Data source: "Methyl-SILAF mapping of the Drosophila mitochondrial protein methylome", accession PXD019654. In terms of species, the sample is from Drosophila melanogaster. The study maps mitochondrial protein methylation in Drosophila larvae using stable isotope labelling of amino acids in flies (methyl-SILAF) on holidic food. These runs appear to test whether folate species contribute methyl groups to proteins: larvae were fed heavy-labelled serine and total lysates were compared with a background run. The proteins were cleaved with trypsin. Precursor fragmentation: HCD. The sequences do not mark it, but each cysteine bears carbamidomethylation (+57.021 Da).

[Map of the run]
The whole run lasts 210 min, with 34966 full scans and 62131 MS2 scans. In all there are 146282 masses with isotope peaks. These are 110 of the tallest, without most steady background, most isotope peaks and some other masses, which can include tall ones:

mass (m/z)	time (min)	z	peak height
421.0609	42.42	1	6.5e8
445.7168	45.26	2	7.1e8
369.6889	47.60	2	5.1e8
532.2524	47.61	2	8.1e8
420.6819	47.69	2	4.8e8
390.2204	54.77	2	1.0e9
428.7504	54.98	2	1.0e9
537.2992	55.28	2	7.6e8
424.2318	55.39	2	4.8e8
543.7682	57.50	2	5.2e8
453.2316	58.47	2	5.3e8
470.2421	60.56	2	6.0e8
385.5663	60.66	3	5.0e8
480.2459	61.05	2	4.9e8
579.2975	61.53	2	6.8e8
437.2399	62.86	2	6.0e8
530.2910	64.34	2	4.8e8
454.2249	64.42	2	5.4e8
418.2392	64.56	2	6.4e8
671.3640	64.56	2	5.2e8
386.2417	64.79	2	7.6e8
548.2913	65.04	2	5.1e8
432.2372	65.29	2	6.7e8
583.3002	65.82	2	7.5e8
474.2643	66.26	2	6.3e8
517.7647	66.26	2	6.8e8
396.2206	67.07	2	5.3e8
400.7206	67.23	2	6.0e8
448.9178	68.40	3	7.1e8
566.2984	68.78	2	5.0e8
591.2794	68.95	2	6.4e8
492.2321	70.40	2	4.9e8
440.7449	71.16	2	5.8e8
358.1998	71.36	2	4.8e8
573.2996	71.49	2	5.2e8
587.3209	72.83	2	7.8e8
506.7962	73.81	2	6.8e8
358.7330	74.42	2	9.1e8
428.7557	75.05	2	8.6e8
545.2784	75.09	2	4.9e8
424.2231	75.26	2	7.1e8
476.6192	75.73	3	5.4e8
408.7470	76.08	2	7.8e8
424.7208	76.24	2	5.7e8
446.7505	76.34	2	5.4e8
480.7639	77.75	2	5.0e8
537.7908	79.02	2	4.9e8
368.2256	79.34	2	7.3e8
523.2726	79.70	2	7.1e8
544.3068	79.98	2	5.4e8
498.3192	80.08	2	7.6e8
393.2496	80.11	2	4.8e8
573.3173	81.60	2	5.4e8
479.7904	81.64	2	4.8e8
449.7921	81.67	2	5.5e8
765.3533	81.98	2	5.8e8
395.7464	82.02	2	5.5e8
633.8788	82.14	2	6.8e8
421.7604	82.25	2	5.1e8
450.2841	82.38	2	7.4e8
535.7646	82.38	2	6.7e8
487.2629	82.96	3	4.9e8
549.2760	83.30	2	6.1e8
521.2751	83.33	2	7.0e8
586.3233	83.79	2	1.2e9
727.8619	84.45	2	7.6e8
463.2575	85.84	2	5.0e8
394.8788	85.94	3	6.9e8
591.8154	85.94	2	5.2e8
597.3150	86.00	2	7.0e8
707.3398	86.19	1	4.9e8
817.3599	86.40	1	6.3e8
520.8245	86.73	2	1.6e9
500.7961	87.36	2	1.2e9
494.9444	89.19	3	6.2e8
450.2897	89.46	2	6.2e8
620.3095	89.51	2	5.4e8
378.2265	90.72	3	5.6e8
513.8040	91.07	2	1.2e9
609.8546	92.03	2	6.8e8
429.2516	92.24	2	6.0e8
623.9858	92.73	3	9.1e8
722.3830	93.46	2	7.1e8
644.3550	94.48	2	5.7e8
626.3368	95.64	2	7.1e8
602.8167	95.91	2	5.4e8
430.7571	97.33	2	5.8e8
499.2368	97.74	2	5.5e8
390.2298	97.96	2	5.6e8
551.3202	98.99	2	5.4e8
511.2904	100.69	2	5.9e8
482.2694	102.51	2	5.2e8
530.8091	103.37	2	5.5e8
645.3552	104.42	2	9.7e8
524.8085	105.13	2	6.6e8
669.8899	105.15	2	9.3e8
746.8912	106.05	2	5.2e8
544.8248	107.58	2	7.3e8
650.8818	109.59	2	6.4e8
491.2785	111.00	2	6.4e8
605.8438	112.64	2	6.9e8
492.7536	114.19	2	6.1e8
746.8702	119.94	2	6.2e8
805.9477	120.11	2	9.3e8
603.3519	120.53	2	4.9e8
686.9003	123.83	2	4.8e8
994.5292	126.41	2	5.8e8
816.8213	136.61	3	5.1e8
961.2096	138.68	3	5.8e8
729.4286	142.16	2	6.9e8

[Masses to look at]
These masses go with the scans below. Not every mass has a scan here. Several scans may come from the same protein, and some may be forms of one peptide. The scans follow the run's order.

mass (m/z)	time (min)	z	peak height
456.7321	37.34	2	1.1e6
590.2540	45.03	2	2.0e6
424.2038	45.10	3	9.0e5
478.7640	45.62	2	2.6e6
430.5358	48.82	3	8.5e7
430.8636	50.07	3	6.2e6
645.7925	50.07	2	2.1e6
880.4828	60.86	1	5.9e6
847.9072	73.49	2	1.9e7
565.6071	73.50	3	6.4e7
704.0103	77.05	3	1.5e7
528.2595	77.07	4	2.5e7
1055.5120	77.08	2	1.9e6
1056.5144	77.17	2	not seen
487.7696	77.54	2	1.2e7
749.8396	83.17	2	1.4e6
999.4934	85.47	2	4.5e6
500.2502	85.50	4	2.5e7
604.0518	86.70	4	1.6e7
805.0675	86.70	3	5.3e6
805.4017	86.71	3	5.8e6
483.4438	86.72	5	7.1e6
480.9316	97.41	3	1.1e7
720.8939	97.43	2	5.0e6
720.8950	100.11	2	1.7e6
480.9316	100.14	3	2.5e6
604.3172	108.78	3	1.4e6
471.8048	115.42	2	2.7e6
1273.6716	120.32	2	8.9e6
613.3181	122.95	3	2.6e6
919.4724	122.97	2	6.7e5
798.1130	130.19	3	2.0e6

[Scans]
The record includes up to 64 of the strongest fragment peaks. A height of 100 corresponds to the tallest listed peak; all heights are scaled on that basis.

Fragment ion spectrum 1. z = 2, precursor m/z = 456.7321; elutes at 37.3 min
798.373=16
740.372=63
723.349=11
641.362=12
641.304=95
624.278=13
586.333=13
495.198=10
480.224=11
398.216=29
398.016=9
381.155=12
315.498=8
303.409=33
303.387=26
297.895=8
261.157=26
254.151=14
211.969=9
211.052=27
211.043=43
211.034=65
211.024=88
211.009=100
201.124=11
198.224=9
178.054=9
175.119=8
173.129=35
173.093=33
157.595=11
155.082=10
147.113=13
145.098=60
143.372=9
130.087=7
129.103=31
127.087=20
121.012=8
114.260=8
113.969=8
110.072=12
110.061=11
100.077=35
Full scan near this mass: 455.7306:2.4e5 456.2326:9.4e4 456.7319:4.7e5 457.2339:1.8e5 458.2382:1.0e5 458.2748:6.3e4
Top candidate: ATVNEHNK
Certainty: near certain
From: Cytochrome b5 (CG3566-RB, D2NUJ7)
Identified fragments: 110.072 imm H | 129.103 y1-H2O | 130.087 y1-NH3 | 145.098 a2 | 147.113 y1 | 155.082 b2-H2O | 173.093 b2 | 254.151 b3-H2O | 261.157 y2 | 381.155 internal NEH | 398.216 y3 | 480.224 internal VNEH | 495.198 internal NEHN | 624.278 y5-NH3 | 641.304 y5 | 723.349 y6-NH3 | 740.372 y6

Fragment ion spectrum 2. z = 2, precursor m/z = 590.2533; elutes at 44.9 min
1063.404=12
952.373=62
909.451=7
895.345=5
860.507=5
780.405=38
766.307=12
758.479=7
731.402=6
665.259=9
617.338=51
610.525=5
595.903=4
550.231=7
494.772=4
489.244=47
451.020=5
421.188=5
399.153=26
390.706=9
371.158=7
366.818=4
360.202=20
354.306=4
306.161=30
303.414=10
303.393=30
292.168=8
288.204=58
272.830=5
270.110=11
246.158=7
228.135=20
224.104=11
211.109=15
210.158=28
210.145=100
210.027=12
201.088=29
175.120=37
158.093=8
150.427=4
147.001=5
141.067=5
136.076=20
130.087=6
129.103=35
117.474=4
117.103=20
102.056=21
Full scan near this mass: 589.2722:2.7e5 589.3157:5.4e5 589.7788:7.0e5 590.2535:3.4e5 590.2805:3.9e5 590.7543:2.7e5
Top candidate: VQGETDEDMR
Certainty: near certain
From: RH09889p (CG3862, A9UND2)
Identified fragments: 102.056 imm E | 158.093 y1-NH3 | 175.120 y1 | 211.109 b2-NH3 | 228.135 b2 | 306.161 y2 | 421.188 y3 | 550.231 y4 | 665.259 y5 | 766.307 y6 | 895.345 y7 | 952.373 y8 | 1063.404 y9-NH3

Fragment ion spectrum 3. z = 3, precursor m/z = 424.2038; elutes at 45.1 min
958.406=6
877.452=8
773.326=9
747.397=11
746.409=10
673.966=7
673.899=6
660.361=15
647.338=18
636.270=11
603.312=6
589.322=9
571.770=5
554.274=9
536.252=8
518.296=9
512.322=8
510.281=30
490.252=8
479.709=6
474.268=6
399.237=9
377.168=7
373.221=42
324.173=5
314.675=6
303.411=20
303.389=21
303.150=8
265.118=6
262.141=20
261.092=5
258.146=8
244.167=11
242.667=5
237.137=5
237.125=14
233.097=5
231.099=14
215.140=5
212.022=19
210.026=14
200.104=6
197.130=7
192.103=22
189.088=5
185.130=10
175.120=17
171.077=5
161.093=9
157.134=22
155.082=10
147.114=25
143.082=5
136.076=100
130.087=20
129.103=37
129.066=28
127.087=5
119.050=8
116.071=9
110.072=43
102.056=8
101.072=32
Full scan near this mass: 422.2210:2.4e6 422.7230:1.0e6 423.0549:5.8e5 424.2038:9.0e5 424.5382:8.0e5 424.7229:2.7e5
Top candidate: YTEMVHHPTR
Certainty: very likely
From: RH09889p (CG3862, A9UND2)
Identified fragments: 102.056 imm E | 110.072 imm H | 136.076 imm Y | 175.120 y1 | 237.125 a2 | 265.118 b2 | 324.173 y5 2+ | 373.221 y3 | 510.281 y4 | 554.274 y9 2+ | 647.338 y5 | 746.409 y6 | 877.452 y7

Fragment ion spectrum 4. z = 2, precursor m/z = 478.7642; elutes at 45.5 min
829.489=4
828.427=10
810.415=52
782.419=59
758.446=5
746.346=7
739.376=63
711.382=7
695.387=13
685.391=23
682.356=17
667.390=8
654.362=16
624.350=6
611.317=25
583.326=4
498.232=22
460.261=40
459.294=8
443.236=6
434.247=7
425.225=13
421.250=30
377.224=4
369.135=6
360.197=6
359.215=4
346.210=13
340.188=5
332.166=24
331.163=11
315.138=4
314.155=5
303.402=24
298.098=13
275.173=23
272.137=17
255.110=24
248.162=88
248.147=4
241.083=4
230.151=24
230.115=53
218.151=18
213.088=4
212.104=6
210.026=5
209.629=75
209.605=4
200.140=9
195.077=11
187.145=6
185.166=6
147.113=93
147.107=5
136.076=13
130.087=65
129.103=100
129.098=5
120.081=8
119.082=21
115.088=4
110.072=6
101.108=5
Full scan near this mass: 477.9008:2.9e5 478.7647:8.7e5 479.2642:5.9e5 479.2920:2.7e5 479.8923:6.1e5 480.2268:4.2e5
Top candidate: KPQEAGGAAK
Certainty: toss-up
From: LD12755p (l(3)L1231, Q9VFH4), if the peptide is right
Identified fragments: 101.108 a1 | 129.103 y1-H2O | 130.087 y1-NH3 | 147.113 y1 | 200.140 y2-H2O | 218.151 y2 | 346.210 y4 | 583.326 a6 | 611.317 b6 | 711.382 a8 | 739.376 b8 | 782.419 a9 | 810.415 b9 | 828.427 y9

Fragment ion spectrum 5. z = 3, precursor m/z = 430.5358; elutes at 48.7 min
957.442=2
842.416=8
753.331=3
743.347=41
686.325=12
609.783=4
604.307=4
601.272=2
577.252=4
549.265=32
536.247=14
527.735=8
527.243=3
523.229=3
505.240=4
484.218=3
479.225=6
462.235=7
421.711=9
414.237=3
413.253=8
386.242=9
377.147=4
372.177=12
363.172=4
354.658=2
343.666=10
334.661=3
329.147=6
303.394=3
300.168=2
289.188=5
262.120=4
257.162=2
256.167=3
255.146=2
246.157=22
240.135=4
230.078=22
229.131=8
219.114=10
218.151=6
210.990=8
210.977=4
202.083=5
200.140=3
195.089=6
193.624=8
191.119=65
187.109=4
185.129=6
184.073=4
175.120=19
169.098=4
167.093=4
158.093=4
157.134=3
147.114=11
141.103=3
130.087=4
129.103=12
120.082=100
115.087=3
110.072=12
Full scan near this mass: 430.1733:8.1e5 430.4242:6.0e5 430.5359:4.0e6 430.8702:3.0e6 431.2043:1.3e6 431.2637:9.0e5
Top candidate: AFNDVGHSSEAR
Certainty: near certain
From: Cytochrome b5 (CG3566-RB, D2NUJ7)
Identified fragments: 110.072 imm H | 120.082 imm F | 158.093 y1-NH3 | 167.093 internal GH-CO | 175.120 y1 | 191.119 a2 | 195.089 internal GH | 202.083 internal ND-CO | 219.114 b2 | 229.131 y2-NH3 | 230.078 internal ND | 246.157 y2 | 262.120 internal FN | 329.147 internal NDV | 334.661 y6-H2O 2+ | 343.666 y6 2+ | 363.172 y7-H2O 2+ | 372.177 y7 2+ | 377.147 internal FND | 421.711 y8 2+ | 462.235 y4 | 479.225 y9 2+ | 527.243 y10-H2O 2+ | 527.735 y10-NH3 2+ | 536.247 y10 2+ | 549.265 y5 | 601.272 y11-NH3 2+ | 609.783 y11 2+ | 686.325 y6 | 743.347 y7 | 842.416 y8 | 957.442 y9

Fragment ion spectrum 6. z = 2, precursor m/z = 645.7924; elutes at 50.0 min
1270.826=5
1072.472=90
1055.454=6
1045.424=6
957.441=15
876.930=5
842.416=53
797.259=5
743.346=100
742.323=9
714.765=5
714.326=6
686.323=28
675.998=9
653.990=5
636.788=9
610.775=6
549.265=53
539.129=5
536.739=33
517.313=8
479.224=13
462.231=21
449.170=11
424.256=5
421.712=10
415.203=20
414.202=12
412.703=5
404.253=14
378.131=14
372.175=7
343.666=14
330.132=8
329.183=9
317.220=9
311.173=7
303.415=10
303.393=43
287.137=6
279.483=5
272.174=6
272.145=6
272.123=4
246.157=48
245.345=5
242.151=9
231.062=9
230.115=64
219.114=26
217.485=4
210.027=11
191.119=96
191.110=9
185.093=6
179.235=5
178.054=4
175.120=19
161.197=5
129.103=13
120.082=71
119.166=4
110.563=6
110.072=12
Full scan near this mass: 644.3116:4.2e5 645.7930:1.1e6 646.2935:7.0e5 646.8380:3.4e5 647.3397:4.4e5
Compared with scan 5, this peptide measures about 0.98 Da heavier. Shared peaks include that scan's y6, y6 2+, y7, y7 2+, y8, y8 2+, y9 and y9 2+. Shifted by that mass, divided by the ion's charge: that scan's y10 2+ to 536.739.
Top candidate: AFN(deam)DVGHSSEAR
Certainty: near certain
From: Cytochrome b5 (CG3566-RB, D2NUJ7)
Identified fragments: 110.072 imm H | 120.082 imm F | 175.120 y1 | 191.119 a2 | 219.114 b2 | 231.062 internal N(deam)D | 246.157 y2 | 330.132 internal N(deam)DV | 343.666 y6 2+ | 372.175 y7 2+ | 378.131 internal FN(deam)D | 412.703 y8-H2O 2+ | 421.712 y8 2+ | 449.170 b4 | 462.231 y4 | 479.224 y9 2+ | 536.739 y10 2+ | 549.265 y5 | 636.788 precursor-H2O 2+ | 686.323 y6 | 714.326 a7 | 742.323 b7 | 743.346 y7 | 842.416 y8 | 957.441 y9 | 1045.424 b10 | 1072.472 y10

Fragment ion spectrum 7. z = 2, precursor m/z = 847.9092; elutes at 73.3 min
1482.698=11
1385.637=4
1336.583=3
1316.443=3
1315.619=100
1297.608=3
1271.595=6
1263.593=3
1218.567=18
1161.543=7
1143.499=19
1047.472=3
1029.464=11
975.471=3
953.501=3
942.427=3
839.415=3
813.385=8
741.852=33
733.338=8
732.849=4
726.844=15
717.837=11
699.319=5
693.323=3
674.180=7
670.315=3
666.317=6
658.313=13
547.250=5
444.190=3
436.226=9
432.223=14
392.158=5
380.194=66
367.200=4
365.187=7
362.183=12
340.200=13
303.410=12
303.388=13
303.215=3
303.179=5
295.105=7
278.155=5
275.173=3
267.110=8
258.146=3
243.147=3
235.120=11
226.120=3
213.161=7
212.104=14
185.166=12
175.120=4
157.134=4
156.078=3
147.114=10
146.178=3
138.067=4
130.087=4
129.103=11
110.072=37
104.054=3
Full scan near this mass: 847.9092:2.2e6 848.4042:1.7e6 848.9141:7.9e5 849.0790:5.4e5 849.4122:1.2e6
Top candidate: LEHPGGEESLVDEAGR
Certainty: near certain
From: Cytochrome b5 (CG3566-RB, D2NUJ7)
Identified fragments: 110.072 imm H | 175.120 y1 | 212.104 internal PGG | 235.120 internal HP | 267.110 internal EH | 303.179 y3 | 362.183 b3-H2O | 380.194 b3 | 432.223 y4 | 547.250 y5 | 658.313 y13 2+ | 717.837 y14-H2O 2+ | 726.844 y14 2+ | 975.471 y9 | 1161.543 y11 | 1218.567 y12 | 1263.593 b12 | 1297.608 y13-H2O | 1315.619 y13
Apparently also in the isolation window: VLPNKNSEFTEASMK [z=2] - 147.114 y1 | 213.161 b2 | 278.155 y2 | 365.187 y3 | 436.226 y4 | 666.317 y6 | 813.385 y7 | 942.427 y8 | 1029.464 y9 | 1143.499 y10 | 1271.595 y11 | 1385.637 y12 | 1482.698 y13

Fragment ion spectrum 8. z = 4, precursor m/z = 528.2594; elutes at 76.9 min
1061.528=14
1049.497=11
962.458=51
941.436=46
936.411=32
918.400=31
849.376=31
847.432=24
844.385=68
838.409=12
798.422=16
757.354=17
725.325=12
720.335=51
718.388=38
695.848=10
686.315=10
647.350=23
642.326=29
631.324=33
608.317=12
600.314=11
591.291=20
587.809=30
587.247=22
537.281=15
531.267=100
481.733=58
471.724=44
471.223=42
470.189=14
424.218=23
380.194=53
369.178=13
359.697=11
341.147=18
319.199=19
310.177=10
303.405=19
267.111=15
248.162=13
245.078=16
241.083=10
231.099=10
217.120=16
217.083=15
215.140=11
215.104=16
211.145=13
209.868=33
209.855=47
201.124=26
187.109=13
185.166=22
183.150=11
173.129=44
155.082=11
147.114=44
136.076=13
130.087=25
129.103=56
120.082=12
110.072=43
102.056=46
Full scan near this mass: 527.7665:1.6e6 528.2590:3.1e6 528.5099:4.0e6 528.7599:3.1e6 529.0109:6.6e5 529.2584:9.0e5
Compared with scan 7, this peptide measures about 415.20 Da heavier. The peaks in common include scan 7's b3. Shifted by that mass: that scan's y3 to 718.388 (y7 here), y4 to 847.432 (y8 here), y5 to 962.458 (y9 here).
Top candidate: LEHPGGEESLVDEAGRDATK
Certainty: near certain
From: Cytochrome b5 (CG3566-RB, D2NUJ7)
Identified fragments: 102.056 imm E | 110.072 imm H | 129.103 y1-H2O | 130.087 y1-NH3 | 147.114 y1 | 155.082 internal PG | 173.129 internal SL-CO | 187.109 internal VD-CO | 201.124 internal SL | 215.104 internal VD | 215.140 a2 | 217.083 internal ES | 245.078 internal DE | 248.162 y2 | 267.111 internal EH | 319.199 y3 | 341.147 internal PGGE | 359.697 y7 2+ | 380.194 b3 | 424.218 y8 2+ | 470.189 internal PGGEE | 481.733 y9 2+ | 531.267 y10 2+ | 587.809 y11 2+ | 591.291 b6 | 631.324 y12 2+ | 647.350 y6 | 695.848 y13 2+ | 718.388 y7 | 720.335 b7 | 847.432 y8 | 849.376 b8 | 918.400 b9-H2O | 936.411 b9 | 962.458 y9 | 1049.497 b10 | 1061.528 y10

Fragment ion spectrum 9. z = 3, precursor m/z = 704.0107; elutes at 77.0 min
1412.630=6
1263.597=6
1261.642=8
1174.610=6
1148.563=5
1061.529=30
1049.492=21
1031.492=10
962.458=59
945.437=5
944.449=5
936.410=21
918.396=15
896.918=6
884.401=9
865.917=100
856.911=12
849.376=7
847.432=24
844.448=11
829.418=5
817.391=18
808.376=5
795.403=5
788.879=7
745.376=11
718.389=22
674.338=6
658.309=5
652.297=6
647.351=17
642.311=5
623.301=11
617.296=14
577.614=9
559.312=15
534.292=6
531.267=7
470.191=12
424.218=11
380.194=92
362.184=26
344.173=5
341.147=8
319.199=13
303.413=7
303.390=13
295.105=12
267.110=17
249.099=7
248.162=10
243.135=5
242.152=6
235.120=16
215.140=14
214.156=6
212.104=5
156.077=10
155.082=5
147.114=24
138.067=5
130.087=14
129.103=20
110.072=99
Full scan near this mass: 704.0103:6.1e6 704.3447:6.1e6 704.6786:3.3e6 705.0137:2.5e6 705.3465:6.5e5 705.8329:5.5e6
The same neutral mass as scan 8, at another charge and at about the same time. Shared peaks include scan 8's y3, y6, y7, y8, y8 2+, y9, y10 and y10 2+.
Top candidate: LEHPGGEESLVDEAGRDATK
Certainty: near certain
From: Cytochrome b5 (CG3566-RB, D2NUJ7)
Identified fragments: 110.072 imm H | 129.103 y1-H2O | 130.087 y1-NH3 | 147.114 y1 | 155.082 internal PG | 212.104 internal PGG | 215.140 a2 | 235.120 internal HP | 243.135 b2 | 248.162 y2 | 249.099 internal EH-H2O | 267.110 internal EH | 319.199 y3 | 341.147 internal PGGE | 362.184 b3-H2O | 380.194 b3 | 424.218 y8 2+ | 470.191 internal PGGEE | 531.267 y10 2+ | 577.614 y17 3+ | 623.301 y18 3+ | 647.351 y6 | 718.389 y7 | 788.879 y15 2+ | 817.391 y16 2+ | 829.418 y8-H2O | 847.432 y8 | 849.376 b8 | 856.911 y17-H2O 2+ | 865.917 y17 2+ | 918.396 b9-H2O | 936.410 b9 | 944.449 y9-H2O | 945.437 y9-NH3 | 962.458 y9 | 1031.492 b10-H2O | 1049.492 b10 | 1061.529 y10 | 1148.563 b11 | 1174.610 y11 | 1261.642 y12 | 1263.597 b12

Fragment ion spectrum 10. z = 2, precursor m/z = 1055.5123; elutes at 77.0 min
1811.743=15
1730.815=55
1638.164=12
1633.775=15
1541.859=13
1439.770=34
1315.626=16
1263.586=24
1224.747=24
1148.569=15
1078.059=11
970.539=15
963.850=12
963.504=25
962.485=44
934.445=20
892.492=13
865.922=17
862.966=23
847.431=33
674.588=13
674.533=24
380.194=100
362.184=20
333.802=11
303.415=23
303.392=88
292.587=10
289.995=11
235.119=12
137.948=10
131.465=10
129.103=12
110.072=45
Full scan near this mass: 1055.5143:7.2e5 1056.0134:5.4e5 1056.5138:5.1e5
Same neutral mass as scan 9, in a different charge state and at about the same time. Recurring here: scan 9's b3, b11, b12, y8 and y17 2+.
Top candidate: LEHPGGEESLVDEAGRDATK
Certainty: very likely
From: Cytochrome b5 (CG3566-RB, D2NUJ7)
Identified fragments: 110.072 imm H | 129.103 y1-H2O | 235.119 internal HP | 362.184 b3-H2O | 380.194 b3 | 847.431 y8 | 865.922 y17 2+ | 934.445 y18 2+ | 1148.569 b11 | 1263.586 b12 | 1633.775 y16 | 1730.815 y17

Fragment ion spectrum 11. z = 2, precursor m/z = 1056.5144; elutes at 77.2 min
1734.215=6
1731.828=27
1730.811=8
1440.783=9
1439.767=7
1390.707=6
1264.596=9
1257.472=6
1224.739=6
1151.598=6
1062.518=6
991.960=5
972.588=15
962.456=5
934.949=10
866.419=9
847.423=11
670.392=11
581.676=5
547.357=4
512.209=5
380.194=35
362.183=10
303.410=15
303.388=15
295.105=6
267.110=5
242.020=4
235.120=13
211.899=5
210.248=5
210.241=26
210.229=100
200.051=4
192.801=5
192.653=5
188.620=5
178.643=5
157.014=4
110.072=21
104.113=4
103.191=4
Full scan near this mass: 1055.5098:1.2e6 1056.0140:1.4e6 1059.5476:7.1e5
Top candidate: LEHPGGEESLVDEAGRDATK via the M+2 peak
Certainty: toss-up
From: Cytochrome b5 (CG3566-RB, D2NUJ7), if the peptide is right
Identified fragments: 110.072 imm H | 362.183 b3-H2O | 380.194 b3 | 847.423 y8 | 962.456 y9 | 1390.707 y13 | 1730.811 y17 | 1731.828 y17 M+1

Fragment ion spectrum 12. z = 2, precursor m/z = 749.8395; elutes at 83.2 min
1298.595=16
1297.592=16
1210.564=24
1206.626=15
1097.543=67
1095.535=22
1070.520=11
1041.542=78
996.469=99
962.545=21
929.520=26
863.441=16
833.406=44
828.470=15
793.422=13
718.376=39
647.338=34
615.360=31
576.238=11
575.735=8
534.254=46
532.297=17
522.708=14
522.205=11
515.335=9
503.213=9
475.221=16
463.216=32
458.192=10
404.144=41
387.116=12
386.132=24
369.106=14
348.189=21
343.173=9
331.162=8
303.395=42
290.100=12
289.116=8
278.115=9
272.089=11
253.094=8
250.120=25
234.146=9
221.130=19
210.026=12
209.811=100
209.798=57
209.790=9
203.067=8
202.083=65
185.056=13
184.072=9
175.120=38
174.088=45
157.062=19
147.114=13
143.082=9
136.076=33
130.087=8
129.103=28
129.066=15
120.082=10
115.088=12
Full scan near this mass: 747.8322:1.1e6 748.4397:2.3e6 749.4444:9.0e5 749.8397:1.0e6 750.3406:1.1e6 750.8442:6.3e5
Top candidate: NSSDVYDALADNSK
Certainty: near certain
From: Serine protease HTRA2, mitochondrial (HtrA2, Q9VFJ3)
Identified fragments: 129.103 y1-H2O | 130.087 y1-NH3 | 136.076 imm Y | 147.114 y1 | 174.088 a2 | 184.072 b2-H2O | 185.056 b2-NH3 | 202.083 b2 | 203.067 internal SD | 234.146 y2 | 272.089 b3-NH3 | 289.116 b3 | 290.100 internal SSD | 331.162 y3-NH3 | 348.189 y3 | 386.132 b4-H2O | 387.116 b4-NH3 | 404.144 b4 | 463.216 y4 | 475.221 a5 | 503.213 b5 | 534.254 y5 | 647.338 y6 | 718.376 y7 | 833.406 y8 | 996.469 y9 | 1095.535 y10 | 1210.564 y11 | 1297.592 y12 | 1298.595 y12 M+1

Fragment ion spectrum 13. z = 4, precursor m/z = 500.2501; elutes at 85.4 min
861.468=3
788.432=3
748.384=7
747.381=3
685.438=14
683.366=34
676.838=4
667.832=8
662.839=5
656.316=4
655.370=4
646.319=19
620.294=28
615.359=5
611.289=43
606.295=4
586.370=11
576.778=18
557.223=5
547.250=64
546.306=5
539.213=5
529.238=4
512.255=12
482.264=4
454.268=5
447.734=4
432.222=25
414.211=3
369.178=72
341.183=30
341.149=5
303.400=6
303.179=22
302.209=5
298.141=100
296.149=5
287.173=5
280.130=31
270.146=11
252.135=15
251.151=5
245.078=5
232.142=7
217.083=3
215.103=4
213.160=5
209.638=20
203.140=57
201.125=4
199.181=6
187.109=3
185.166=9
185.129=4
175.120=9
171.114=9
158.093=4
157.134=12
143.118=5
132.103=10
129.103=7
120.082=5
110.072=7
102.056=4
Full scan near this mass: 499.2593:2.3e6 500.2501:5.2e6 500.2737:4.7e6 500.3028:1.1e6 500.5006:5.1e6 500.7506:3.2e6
Compared with scan 7, the neutral mass is about 303.17 Da heavier. The peaks in common include that scan's y1, y3, y4 and y5. Shifted by that mass: scan 7's b3 to 683.366 (b5 here).
Top candidate: FRLEHPGGEESLVDEAGR
Certainty: near certain
From: Cytochrome b5 (CG3566-RB, D2NUJ7)
Identified fragments: 102.056 imm E | 110.072 imm H | 120.082 imm F | 158.093 y1-NH3 | 175.120 y1 | 232.142 y2 | 303.179 y3 | 341.149 internal PGGE | 414.211 y4-H2O | 432.222 y4 | 447.734 b8 2+ | 512.255 b9 2+ | 529.238 y5-H2O | 546.306 b4 | 547.250 y5 | 557.223 internal PGGEES | 576.778 b10 2+ | 611.289 b11-H2O 2+ | 620.294 b11 2+ | 646.319 y6 | 655.370 a5 | 667.832 b12-H2O 2+ | 676.838 b12 2+ | 683.366 b5

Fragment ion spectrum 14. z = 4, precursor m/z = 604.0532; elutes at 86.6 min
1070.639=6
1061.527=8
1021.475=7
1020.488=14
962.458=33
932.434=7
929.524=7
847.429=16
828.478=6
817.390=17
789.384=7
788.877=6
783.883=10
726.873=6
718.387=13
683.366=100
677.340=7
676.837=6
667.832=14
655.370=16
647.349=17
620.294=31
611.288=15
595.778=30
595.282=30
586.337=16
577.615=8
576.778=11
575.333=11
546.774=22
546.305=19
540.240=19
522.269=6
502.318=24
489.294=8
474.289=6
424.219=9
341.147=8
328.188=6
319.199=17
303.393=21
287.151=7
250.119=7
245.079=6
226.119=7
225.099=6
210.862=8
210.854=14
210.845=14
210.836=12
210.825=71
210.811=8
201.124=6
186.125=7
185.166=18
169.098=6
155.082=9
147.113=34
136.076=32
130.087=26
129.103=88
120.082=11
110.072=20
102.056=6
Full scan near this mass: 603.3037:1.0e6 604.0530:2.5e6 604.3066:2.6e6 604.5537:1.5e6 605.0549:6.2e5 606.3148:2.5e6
Against scan 9, the neutral mass is about 303.17 Da heavier. The peaks in common include that scan's y7, y8, y8 2+, y9, y10, y15 2+, y16 2+ and y17 3+. Moved by the same mass: that scan's b2 to 546.305 (b4 here), b3 to 683.366 (b5 here).
Top candidate: FRLEHPGGEESLVDEAGRDATK
Certainty: near certain
From: Cytochrome b5 (CG3566-RB, D2NUJ7)
Identified fragments: 102.056 imm E | 110.072 imm H | 120.082 imm F | 129.103 y1-H2O | 130.087 y1-NH3 | 147.113 y1 | 155.082 internal PG | 201.124 internal SL | 245.079 internal DE | 287.151 b2-NH3 | 319.199 y3 | 328.188 internal LVD | 341.147 internal PGGE | 424.219 y8 2+ | 546.305 b4 | 576.778 b10 2+ | 577.615 y17 3+ | 611.288 b11-H2O 2+ | 620.294 b11 2+ | 647.349 y6 | 655.370 a5 | 667.832 b12-H2O 2+ | 676.837 b12 2+ | 677.340 b12 2+ M+1 | 683.366 b5 | 718.387 y7 | 783.883 b14 2+ | 788.877 y15 2+ | 789.384 y15 2+ M+1 | 817.390 y16 2+ | 847.429 y8 | 962.458 y9 | 1061.527 y10

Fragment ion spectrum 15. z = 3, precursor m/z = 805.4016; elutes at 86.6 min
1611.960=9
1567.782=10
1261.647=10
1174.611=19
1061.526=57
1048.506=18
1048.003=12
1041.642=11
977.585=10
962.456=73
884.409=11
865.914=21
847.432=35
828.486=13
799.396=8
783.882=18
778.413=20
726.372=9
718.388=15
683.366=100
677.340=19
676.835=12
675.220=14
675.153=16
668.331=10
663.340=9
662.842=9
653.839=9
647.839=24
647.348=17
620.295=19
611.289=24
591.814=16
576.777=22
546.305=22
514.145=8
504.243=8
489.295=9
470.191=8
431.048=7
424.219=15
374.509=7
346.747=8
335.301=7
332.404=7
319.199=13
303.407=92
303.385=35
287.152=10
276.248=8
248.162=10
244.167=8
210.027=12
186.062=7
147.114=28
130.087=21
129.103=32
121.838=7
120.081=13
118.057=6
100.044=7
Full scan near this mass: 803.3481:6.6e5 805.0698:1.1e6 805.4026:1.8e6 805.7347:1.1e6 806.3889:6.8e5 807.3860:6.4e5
Top candidate: FRLEHPGGEESLVDEAGRDATK via the M+1 peak
Certainty: near certain
From: Cytochrome b5 (CG3566-RB, D2NUJ7)
Identified fragments: 120.081 imm F | 129.103 y1-H2O | 130.087 y1-NH3 | 147.114 y1 | 248.162 y2 | 287.152 b2-NH3 | 319.199 y3 | 424.219 y8 2+ | 470.191 internal PGGEE | 546.305 b4 | 576.777 b10 2+ | 611.289 b11-H2O 2+ | 620.295 b11 2+ | 647.348 y6 | 676.835 b12 2+ | 677.340 b12 2+ M+1 | 683.366 b5 | 718.388 y7 | 726.372 b13 2+ | 783.882 b14 2+ | 799.396 precursor-NH3 3+ | 847.432 y8 | 865.914 y17 2+ | 962.456 y9 | 1048.003 b19 2+ | 1048.506 b19 2+ M+1 | 1061.526 y10 | 1174.611 y11 | 1261.647 y12

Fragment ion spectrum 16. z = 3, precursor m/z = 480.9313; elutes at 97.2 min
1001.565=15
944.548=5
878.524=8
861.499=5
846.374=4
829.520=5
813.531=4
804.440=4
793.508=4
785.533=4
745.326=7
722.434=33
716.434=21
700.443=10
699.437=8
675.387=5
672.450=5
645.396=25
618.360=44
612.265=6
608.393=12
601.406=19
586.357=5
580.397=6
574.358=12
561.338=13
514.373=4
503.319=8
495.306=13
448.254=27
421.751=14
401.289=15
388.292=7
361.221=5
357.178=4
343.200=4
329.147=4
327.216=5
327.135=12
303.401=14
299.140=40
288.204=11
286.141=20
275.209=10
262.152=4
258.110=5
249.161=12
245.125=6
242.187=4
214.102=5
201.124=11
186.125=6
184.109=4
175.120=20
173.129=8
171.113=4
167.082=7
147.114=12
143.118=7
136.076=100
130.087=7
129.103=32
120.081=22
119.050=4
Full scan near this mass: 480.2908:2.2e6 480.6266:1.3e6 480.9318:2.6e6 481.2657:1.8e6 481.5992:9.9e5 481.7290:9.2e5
Top candidate: YYIGDLAAADIKK
Certainty: near certain
From: Cytochrome b5 (CG3566-RB, D2NUJ7)
Identified fragments: 129.103 y1-H2O | 130.087 y1-NH3 | 136.076 imm Y | 147.114 y1 | 258.110 internal AAD | 275.209 y2 | 286.141 internal IGD | 299.140 a2 | 327.135 b2 | 329.147 internal AAAD | 357.178 internal GDLA | 388.292 y3 | 503.319 y4 | 574.358 y5 | 612.265 b5 | 645.396 y6 | 716.434 y7 | 829.520 y8 | 944.548 y9 | 1001.565 y10

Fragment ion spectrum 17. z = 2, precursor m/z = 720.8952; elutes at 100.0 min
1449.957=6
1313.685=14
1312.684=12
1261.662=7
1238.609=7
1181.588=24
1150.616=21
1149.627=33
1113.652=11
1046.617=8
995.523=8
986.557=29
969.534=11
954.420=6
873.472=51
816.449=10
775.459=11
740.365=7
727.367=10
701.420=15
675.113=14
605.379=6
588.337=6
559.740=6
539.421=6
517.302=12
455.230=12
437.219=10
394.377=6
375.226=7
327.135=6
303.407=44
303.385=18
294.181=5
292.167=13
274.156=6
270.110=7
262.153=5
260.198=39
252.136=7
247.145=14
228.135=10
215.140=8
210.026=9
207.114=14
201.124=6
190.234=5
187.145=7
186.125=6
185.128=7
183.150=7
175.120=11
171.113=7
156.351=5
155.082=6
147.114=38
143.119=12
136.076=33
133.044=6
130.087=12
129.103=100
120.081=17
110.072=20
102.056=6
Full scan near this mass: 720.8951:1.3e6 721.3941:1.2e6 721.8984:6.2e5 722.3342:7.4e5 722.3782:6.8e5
Top candidate: KYYIGDLAAADIK
Certainty: near certain
From: Cytochrome b5 (CG3566-RB, D2NUJ7)
Identified fragments: 129.103 y1-H2O | 130.087 y1-NH3 | 136.076 imm Y | 143.119 internal IG-CO | 147.114 y1 | 171.113 internal IG | 185.128 internal LA | 260.198 y2 | 274.156 b2-H2O | 292.167 b2 | 327.135 internal YY | 375.226 y3 | 437.219 b3-H2O | 455.230 b3 | 517.302 y5 | 588.337 y6 | 701.420 y7 | 740.365 b6 | 816.449 y8 | 873.472 y9 | 969.534 y10-NH3 | 986.557 y10 | 995.523 b9 | 1149.627 y11 | 1181.588 b11 | 1312.684 y12 | 1313.685 y12 M+1

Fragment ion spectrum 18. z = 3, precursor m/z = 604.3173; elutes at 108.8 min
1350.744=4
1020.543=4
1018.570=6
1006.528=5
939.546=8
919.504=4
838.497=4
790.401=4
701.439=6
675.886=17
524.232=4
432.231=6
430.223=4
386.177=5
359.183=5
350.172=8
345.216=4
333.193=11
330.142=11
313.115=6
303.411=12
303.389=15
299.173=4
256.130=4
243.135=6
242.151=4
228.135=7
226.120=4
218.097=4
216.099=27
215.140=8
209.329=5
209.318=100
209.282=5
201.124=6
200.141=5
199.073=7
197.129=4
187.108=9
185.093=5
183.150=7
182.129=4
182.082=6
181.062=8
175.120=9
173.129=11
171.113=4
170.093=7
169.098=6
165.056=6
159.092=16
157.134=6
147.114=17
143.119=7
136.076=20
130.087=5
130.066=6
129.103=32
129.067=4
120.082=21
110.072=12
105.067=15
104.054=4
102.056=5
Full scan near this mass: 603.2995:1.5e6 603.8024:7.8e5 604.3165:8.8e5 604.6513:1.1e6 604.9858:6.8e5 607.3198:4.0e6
Top candidate: SQNMPSNLTHGVLVWK
Certainty: near certain
From: Serine protease HTRA2, mitochondrial (HtrA2, Q9VFJ3)
Identified fragments: 104.054 imm M | 110.072 imm H | 129.103 y1-H2O | 130.087 y1-NH3 | 147.114 y1 | 159.092 imm W | 199.073 b2-NH3 | 216.099 b2 | 313.115 b3-NH3 | 330.142 b3 | 333.193 y2 | 675.886 y12 2+ | 701.439 y6 | 838.497 y7 | 939.546 y8

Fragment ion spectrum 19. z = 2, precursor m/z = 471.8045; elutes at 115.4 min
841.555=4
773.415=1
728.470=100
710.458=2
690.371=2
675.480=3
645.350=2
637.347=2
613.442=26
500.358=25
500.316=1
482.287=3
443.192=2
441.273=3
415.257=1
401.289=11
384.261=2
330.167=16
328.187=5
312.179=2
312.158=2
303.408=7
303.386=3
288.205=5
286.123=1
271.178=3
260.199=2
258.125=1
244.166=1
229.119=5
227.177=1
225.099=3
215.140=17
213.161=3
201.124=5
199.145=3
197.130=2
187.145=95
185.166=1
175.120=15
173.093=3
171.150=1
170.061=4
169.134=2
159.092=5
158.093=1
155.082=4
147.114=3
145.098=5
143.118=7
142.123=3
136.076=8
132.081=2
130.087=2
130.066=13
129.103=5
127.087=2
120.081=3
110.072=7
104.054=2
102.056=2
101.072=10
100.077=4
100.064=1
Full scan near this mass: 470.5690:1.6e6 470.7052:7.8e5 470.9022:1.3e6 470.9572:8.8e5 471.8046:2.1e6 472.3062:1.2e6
Top candidate: TLDIVILR
Certainty: near certain
From: Serine protease HTRA2, mitochondrial (HtrA2, Q9VFJ3)
Identified fragments: 158.093 y1-NH3 | 175.120 y1 | 185.166 internal IV-CO | 187.145 a2 | 197.130 b2-H2O | 201.124 internal LD-CO | 213.161 internal IV | 215.140 b2 | 227.177 internal IL | 229.119 internal LD | 271.178 y2-NH3 | 288.205 y2 | 312.158 b3-H2O | 328.187 internal DIV | 330.167 b3 | 384.261 y3-NH3 | 401.289 y3 | 441.273 internal LDIV | 500.358 y4 | 613.442 y5 | 710.458 y6-H2O | 728.470 y6 | 841.555 y7

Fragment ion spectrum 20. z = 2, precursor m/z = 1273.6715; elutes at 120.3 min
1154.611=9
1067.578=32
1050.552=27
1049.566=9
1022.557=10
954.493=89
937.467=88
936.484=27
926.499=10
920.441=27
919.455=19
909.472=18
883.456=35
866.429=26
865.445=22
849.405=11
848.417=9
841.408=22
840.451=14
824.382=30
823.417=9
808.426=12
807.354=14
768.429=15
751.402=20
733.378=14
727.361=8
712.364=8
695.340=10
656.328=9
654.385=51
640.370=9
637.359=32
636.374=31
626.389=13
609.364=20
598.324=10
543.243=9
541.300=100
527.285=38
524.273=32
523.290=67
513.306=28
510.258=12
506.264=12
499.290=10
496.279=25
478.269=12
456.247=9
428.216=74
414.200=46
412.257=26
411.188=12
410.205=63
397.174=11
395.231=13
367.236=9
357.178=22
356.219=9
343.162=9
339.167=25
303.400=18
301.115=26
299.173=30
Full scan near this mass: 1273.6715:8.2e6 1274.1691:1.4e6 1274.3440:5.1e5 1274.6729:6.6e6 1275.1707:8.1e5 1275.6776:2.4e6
Top candidate: no reliable match

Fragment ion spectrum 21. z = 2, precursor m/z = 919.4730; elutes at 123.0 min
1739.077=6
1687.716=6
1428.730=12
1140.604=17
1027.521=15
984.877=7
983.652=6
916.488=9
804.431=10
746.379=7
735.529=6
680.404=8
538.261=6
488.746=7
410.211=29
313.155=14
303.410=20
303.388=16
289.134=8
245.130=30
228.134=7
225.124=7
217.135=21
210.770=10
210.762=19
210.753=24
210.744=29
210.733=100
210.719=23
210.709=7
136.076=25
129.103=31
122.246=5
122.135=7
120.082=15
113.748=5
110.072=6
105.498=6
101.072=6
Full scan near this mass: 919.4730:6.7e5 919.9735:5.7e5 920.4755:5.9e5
Top candidate: VAYGVDHTIALCKPFF
Certainty: very likely
From: RH09889p (CG3862, A9UND2)
Identified fragments: 110.072 imm H | 120.082 imm F | 136.076 imm Y | 313.155 y2 | 410.211 y3 | 1027.521 b10 | 1140.604 b11 | 1428.730 b13

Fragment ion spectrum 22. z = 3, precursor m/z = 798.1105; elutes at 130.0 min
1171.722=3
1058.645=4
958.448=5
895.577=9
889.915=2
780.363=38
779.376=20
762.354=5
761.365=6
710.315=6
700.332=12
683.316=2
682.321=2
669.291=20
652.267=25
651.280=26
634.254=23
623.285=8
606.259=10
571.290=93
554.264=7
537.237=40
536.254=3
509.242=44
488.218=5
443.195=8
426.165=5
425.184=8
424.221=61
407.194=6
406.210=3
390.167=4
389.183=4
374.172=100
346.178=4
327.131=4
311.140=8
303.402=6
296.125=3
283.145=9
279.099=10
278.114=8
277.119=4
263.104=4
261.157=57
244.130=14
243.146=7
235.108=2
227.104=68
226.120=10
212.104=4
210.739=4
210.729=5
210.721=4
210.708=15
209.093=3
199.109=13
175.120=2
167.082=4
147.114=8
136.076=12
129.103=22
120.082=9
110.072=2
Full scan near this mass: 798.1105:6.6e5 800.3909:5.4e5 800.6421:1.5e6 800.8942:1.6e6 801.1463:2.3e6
Top candidate: GNPNDPANLDVIIYPTAIKLPR via the M+1 peak
Certainty: toss-up
From: RH09889p (CG3862, A9UND2), if the peptide is right
Identified fragments: 136.076 imm Y | 175.120 y1 | 895.577 y8 | 1058.645 y9 | 1171.722 y10

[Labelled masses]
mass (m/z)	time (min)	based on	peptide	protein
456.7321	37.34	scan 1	ATVNEHNK	Cytochrome b5 (D2NUJ7)
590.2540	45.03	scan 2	VQGETDEDMR	RH09889p (A9UND2)
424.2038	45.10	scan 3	YTEMVHHPTR	RH09889p (A9UND2)
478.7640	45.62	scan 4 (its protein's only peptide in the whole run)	KPQEAGGAAK (uncertain)	LD12755p (Q9VFH4), if the peptide is right (rests on one peptide)
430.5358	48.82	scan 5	AFNDVGHSSEAR	Cytochrome b5 (D2NUJ7)
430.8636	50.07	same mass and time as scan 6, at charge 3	AFN(deam)DVGHSSEAR	Cytochrome b5 (D2NUJ7)
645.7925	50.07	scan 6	AFN(deam)DVGHSSEAR	Cytochrome b5 (D2NUJ7)
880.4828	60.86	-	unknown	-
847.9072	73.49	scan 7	LEHPGGEESLVDEAGR	Cytochrome b5 (D2NUJ7)
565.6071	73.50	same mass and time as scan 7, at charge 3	LEHPGGEESLVDEAGR	Cytochrome b5 (D2NUJ7)
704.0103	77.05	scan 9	LEHPGGEESLVDEAGRDATK	Cytochrome b5 (D2NUJ7)
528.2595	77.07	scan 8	LEHPGGEESLVDEAGRDATK	Cytochrome b5 (D2NUJ7)
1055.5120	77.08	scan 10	LEHPGGEESLVDEAGRDATK	Cytochrome b5 (D2NUJ7)
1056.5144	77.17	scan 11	LEHPGGEESLVDEAGRDATK via the M+2 peak (uncertain)	Cytochrome b5 (D2NUJ7), if the peptide is right
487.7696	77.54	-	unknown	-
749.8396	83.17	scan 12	NSSDVYDALADNSK	HtrA2
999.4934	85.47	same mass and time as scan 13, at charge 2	FRLEHPGGEESLVDEAGR	Cytochrome b5 (D2NUJ7)
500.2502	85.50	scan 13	FRLEHPGGEESLVDEAGR	Cytochrome b5 (D2NUJ7)
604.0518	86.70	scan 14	FRLEHPGGEESLVDEAGRDATK	Cytochrome b5 (D2NUJ7)
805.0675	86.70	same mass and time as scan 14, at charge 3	FRLEHPGGEESLVDEAGRDATK	Cytochrome b5 (D2NUJ7)
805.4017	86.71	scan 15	FRLEHPGGEESLVDEAGRDATK via the M+1 peak	Cytochrome b5 (D2NUJ7)
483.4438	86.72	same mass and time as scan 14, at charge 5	FRLEHPGGEESLVDEAGRDATK	Cytochrome b5 (D2NUJ7)
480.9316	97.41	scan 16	YYIGDLAAADIKK	Cytochrome b5 (D2NUJ7)
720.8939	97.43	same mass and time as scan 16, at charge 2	YYIGDLAAADIKK	Cytochrome b5 (D2NUJ7)
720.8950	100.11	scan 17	KYYIGDLAAADIK	Cytochrome b5 (D2NUJ7)
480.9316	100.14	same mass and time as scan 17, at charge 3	KYYIGDLAAADIK	Cytochrome b5 (D2NUJ7)
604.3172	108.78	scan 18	SQNMPSNLTHGVLVWK	HtrA2
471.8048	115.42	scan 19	TLDIVILR	HtrA2
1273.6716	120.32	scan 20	unknown	-
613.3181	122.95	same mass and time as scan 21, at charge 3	VAYGVDHTIALCKPFF	RH09889p (A9UND2)
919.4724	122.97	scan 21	VAYGVDHTIALCKPFF	RH09889p (A9UND2)
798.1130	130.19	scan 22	GNPNDPANLDVIIYPTAIKLPR via the M+1 peak (only a guess)	RH09889p (A9UND2), if the peptide is right

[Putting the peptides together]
- Scans 1, 5, 6, 7, 8, 9, 10, 13, 14, 15, 16 and 17: 8 peptides of Cytochrome b5 (CG3566-RB, D2NUJ7). These scans cover residues 13-20, 38-71 and 76-89 of its 122 residues. Scan 11 may belong here too.
- Scans 2, 3 and 21: 3 peptides of RH09889p (CG3862, A9UND2). These scans cover residues 78-87, 157-166 and 447-462 of its 462 residues. Scan 22 may belong here too.
- Scans 12, 18 and 19: 3 peptides of Serine protease HTRA2, mitochondrial (HtrA2, Q9VFJ3). These scans cover residues 344-359 and 387-408 of its 422 residues.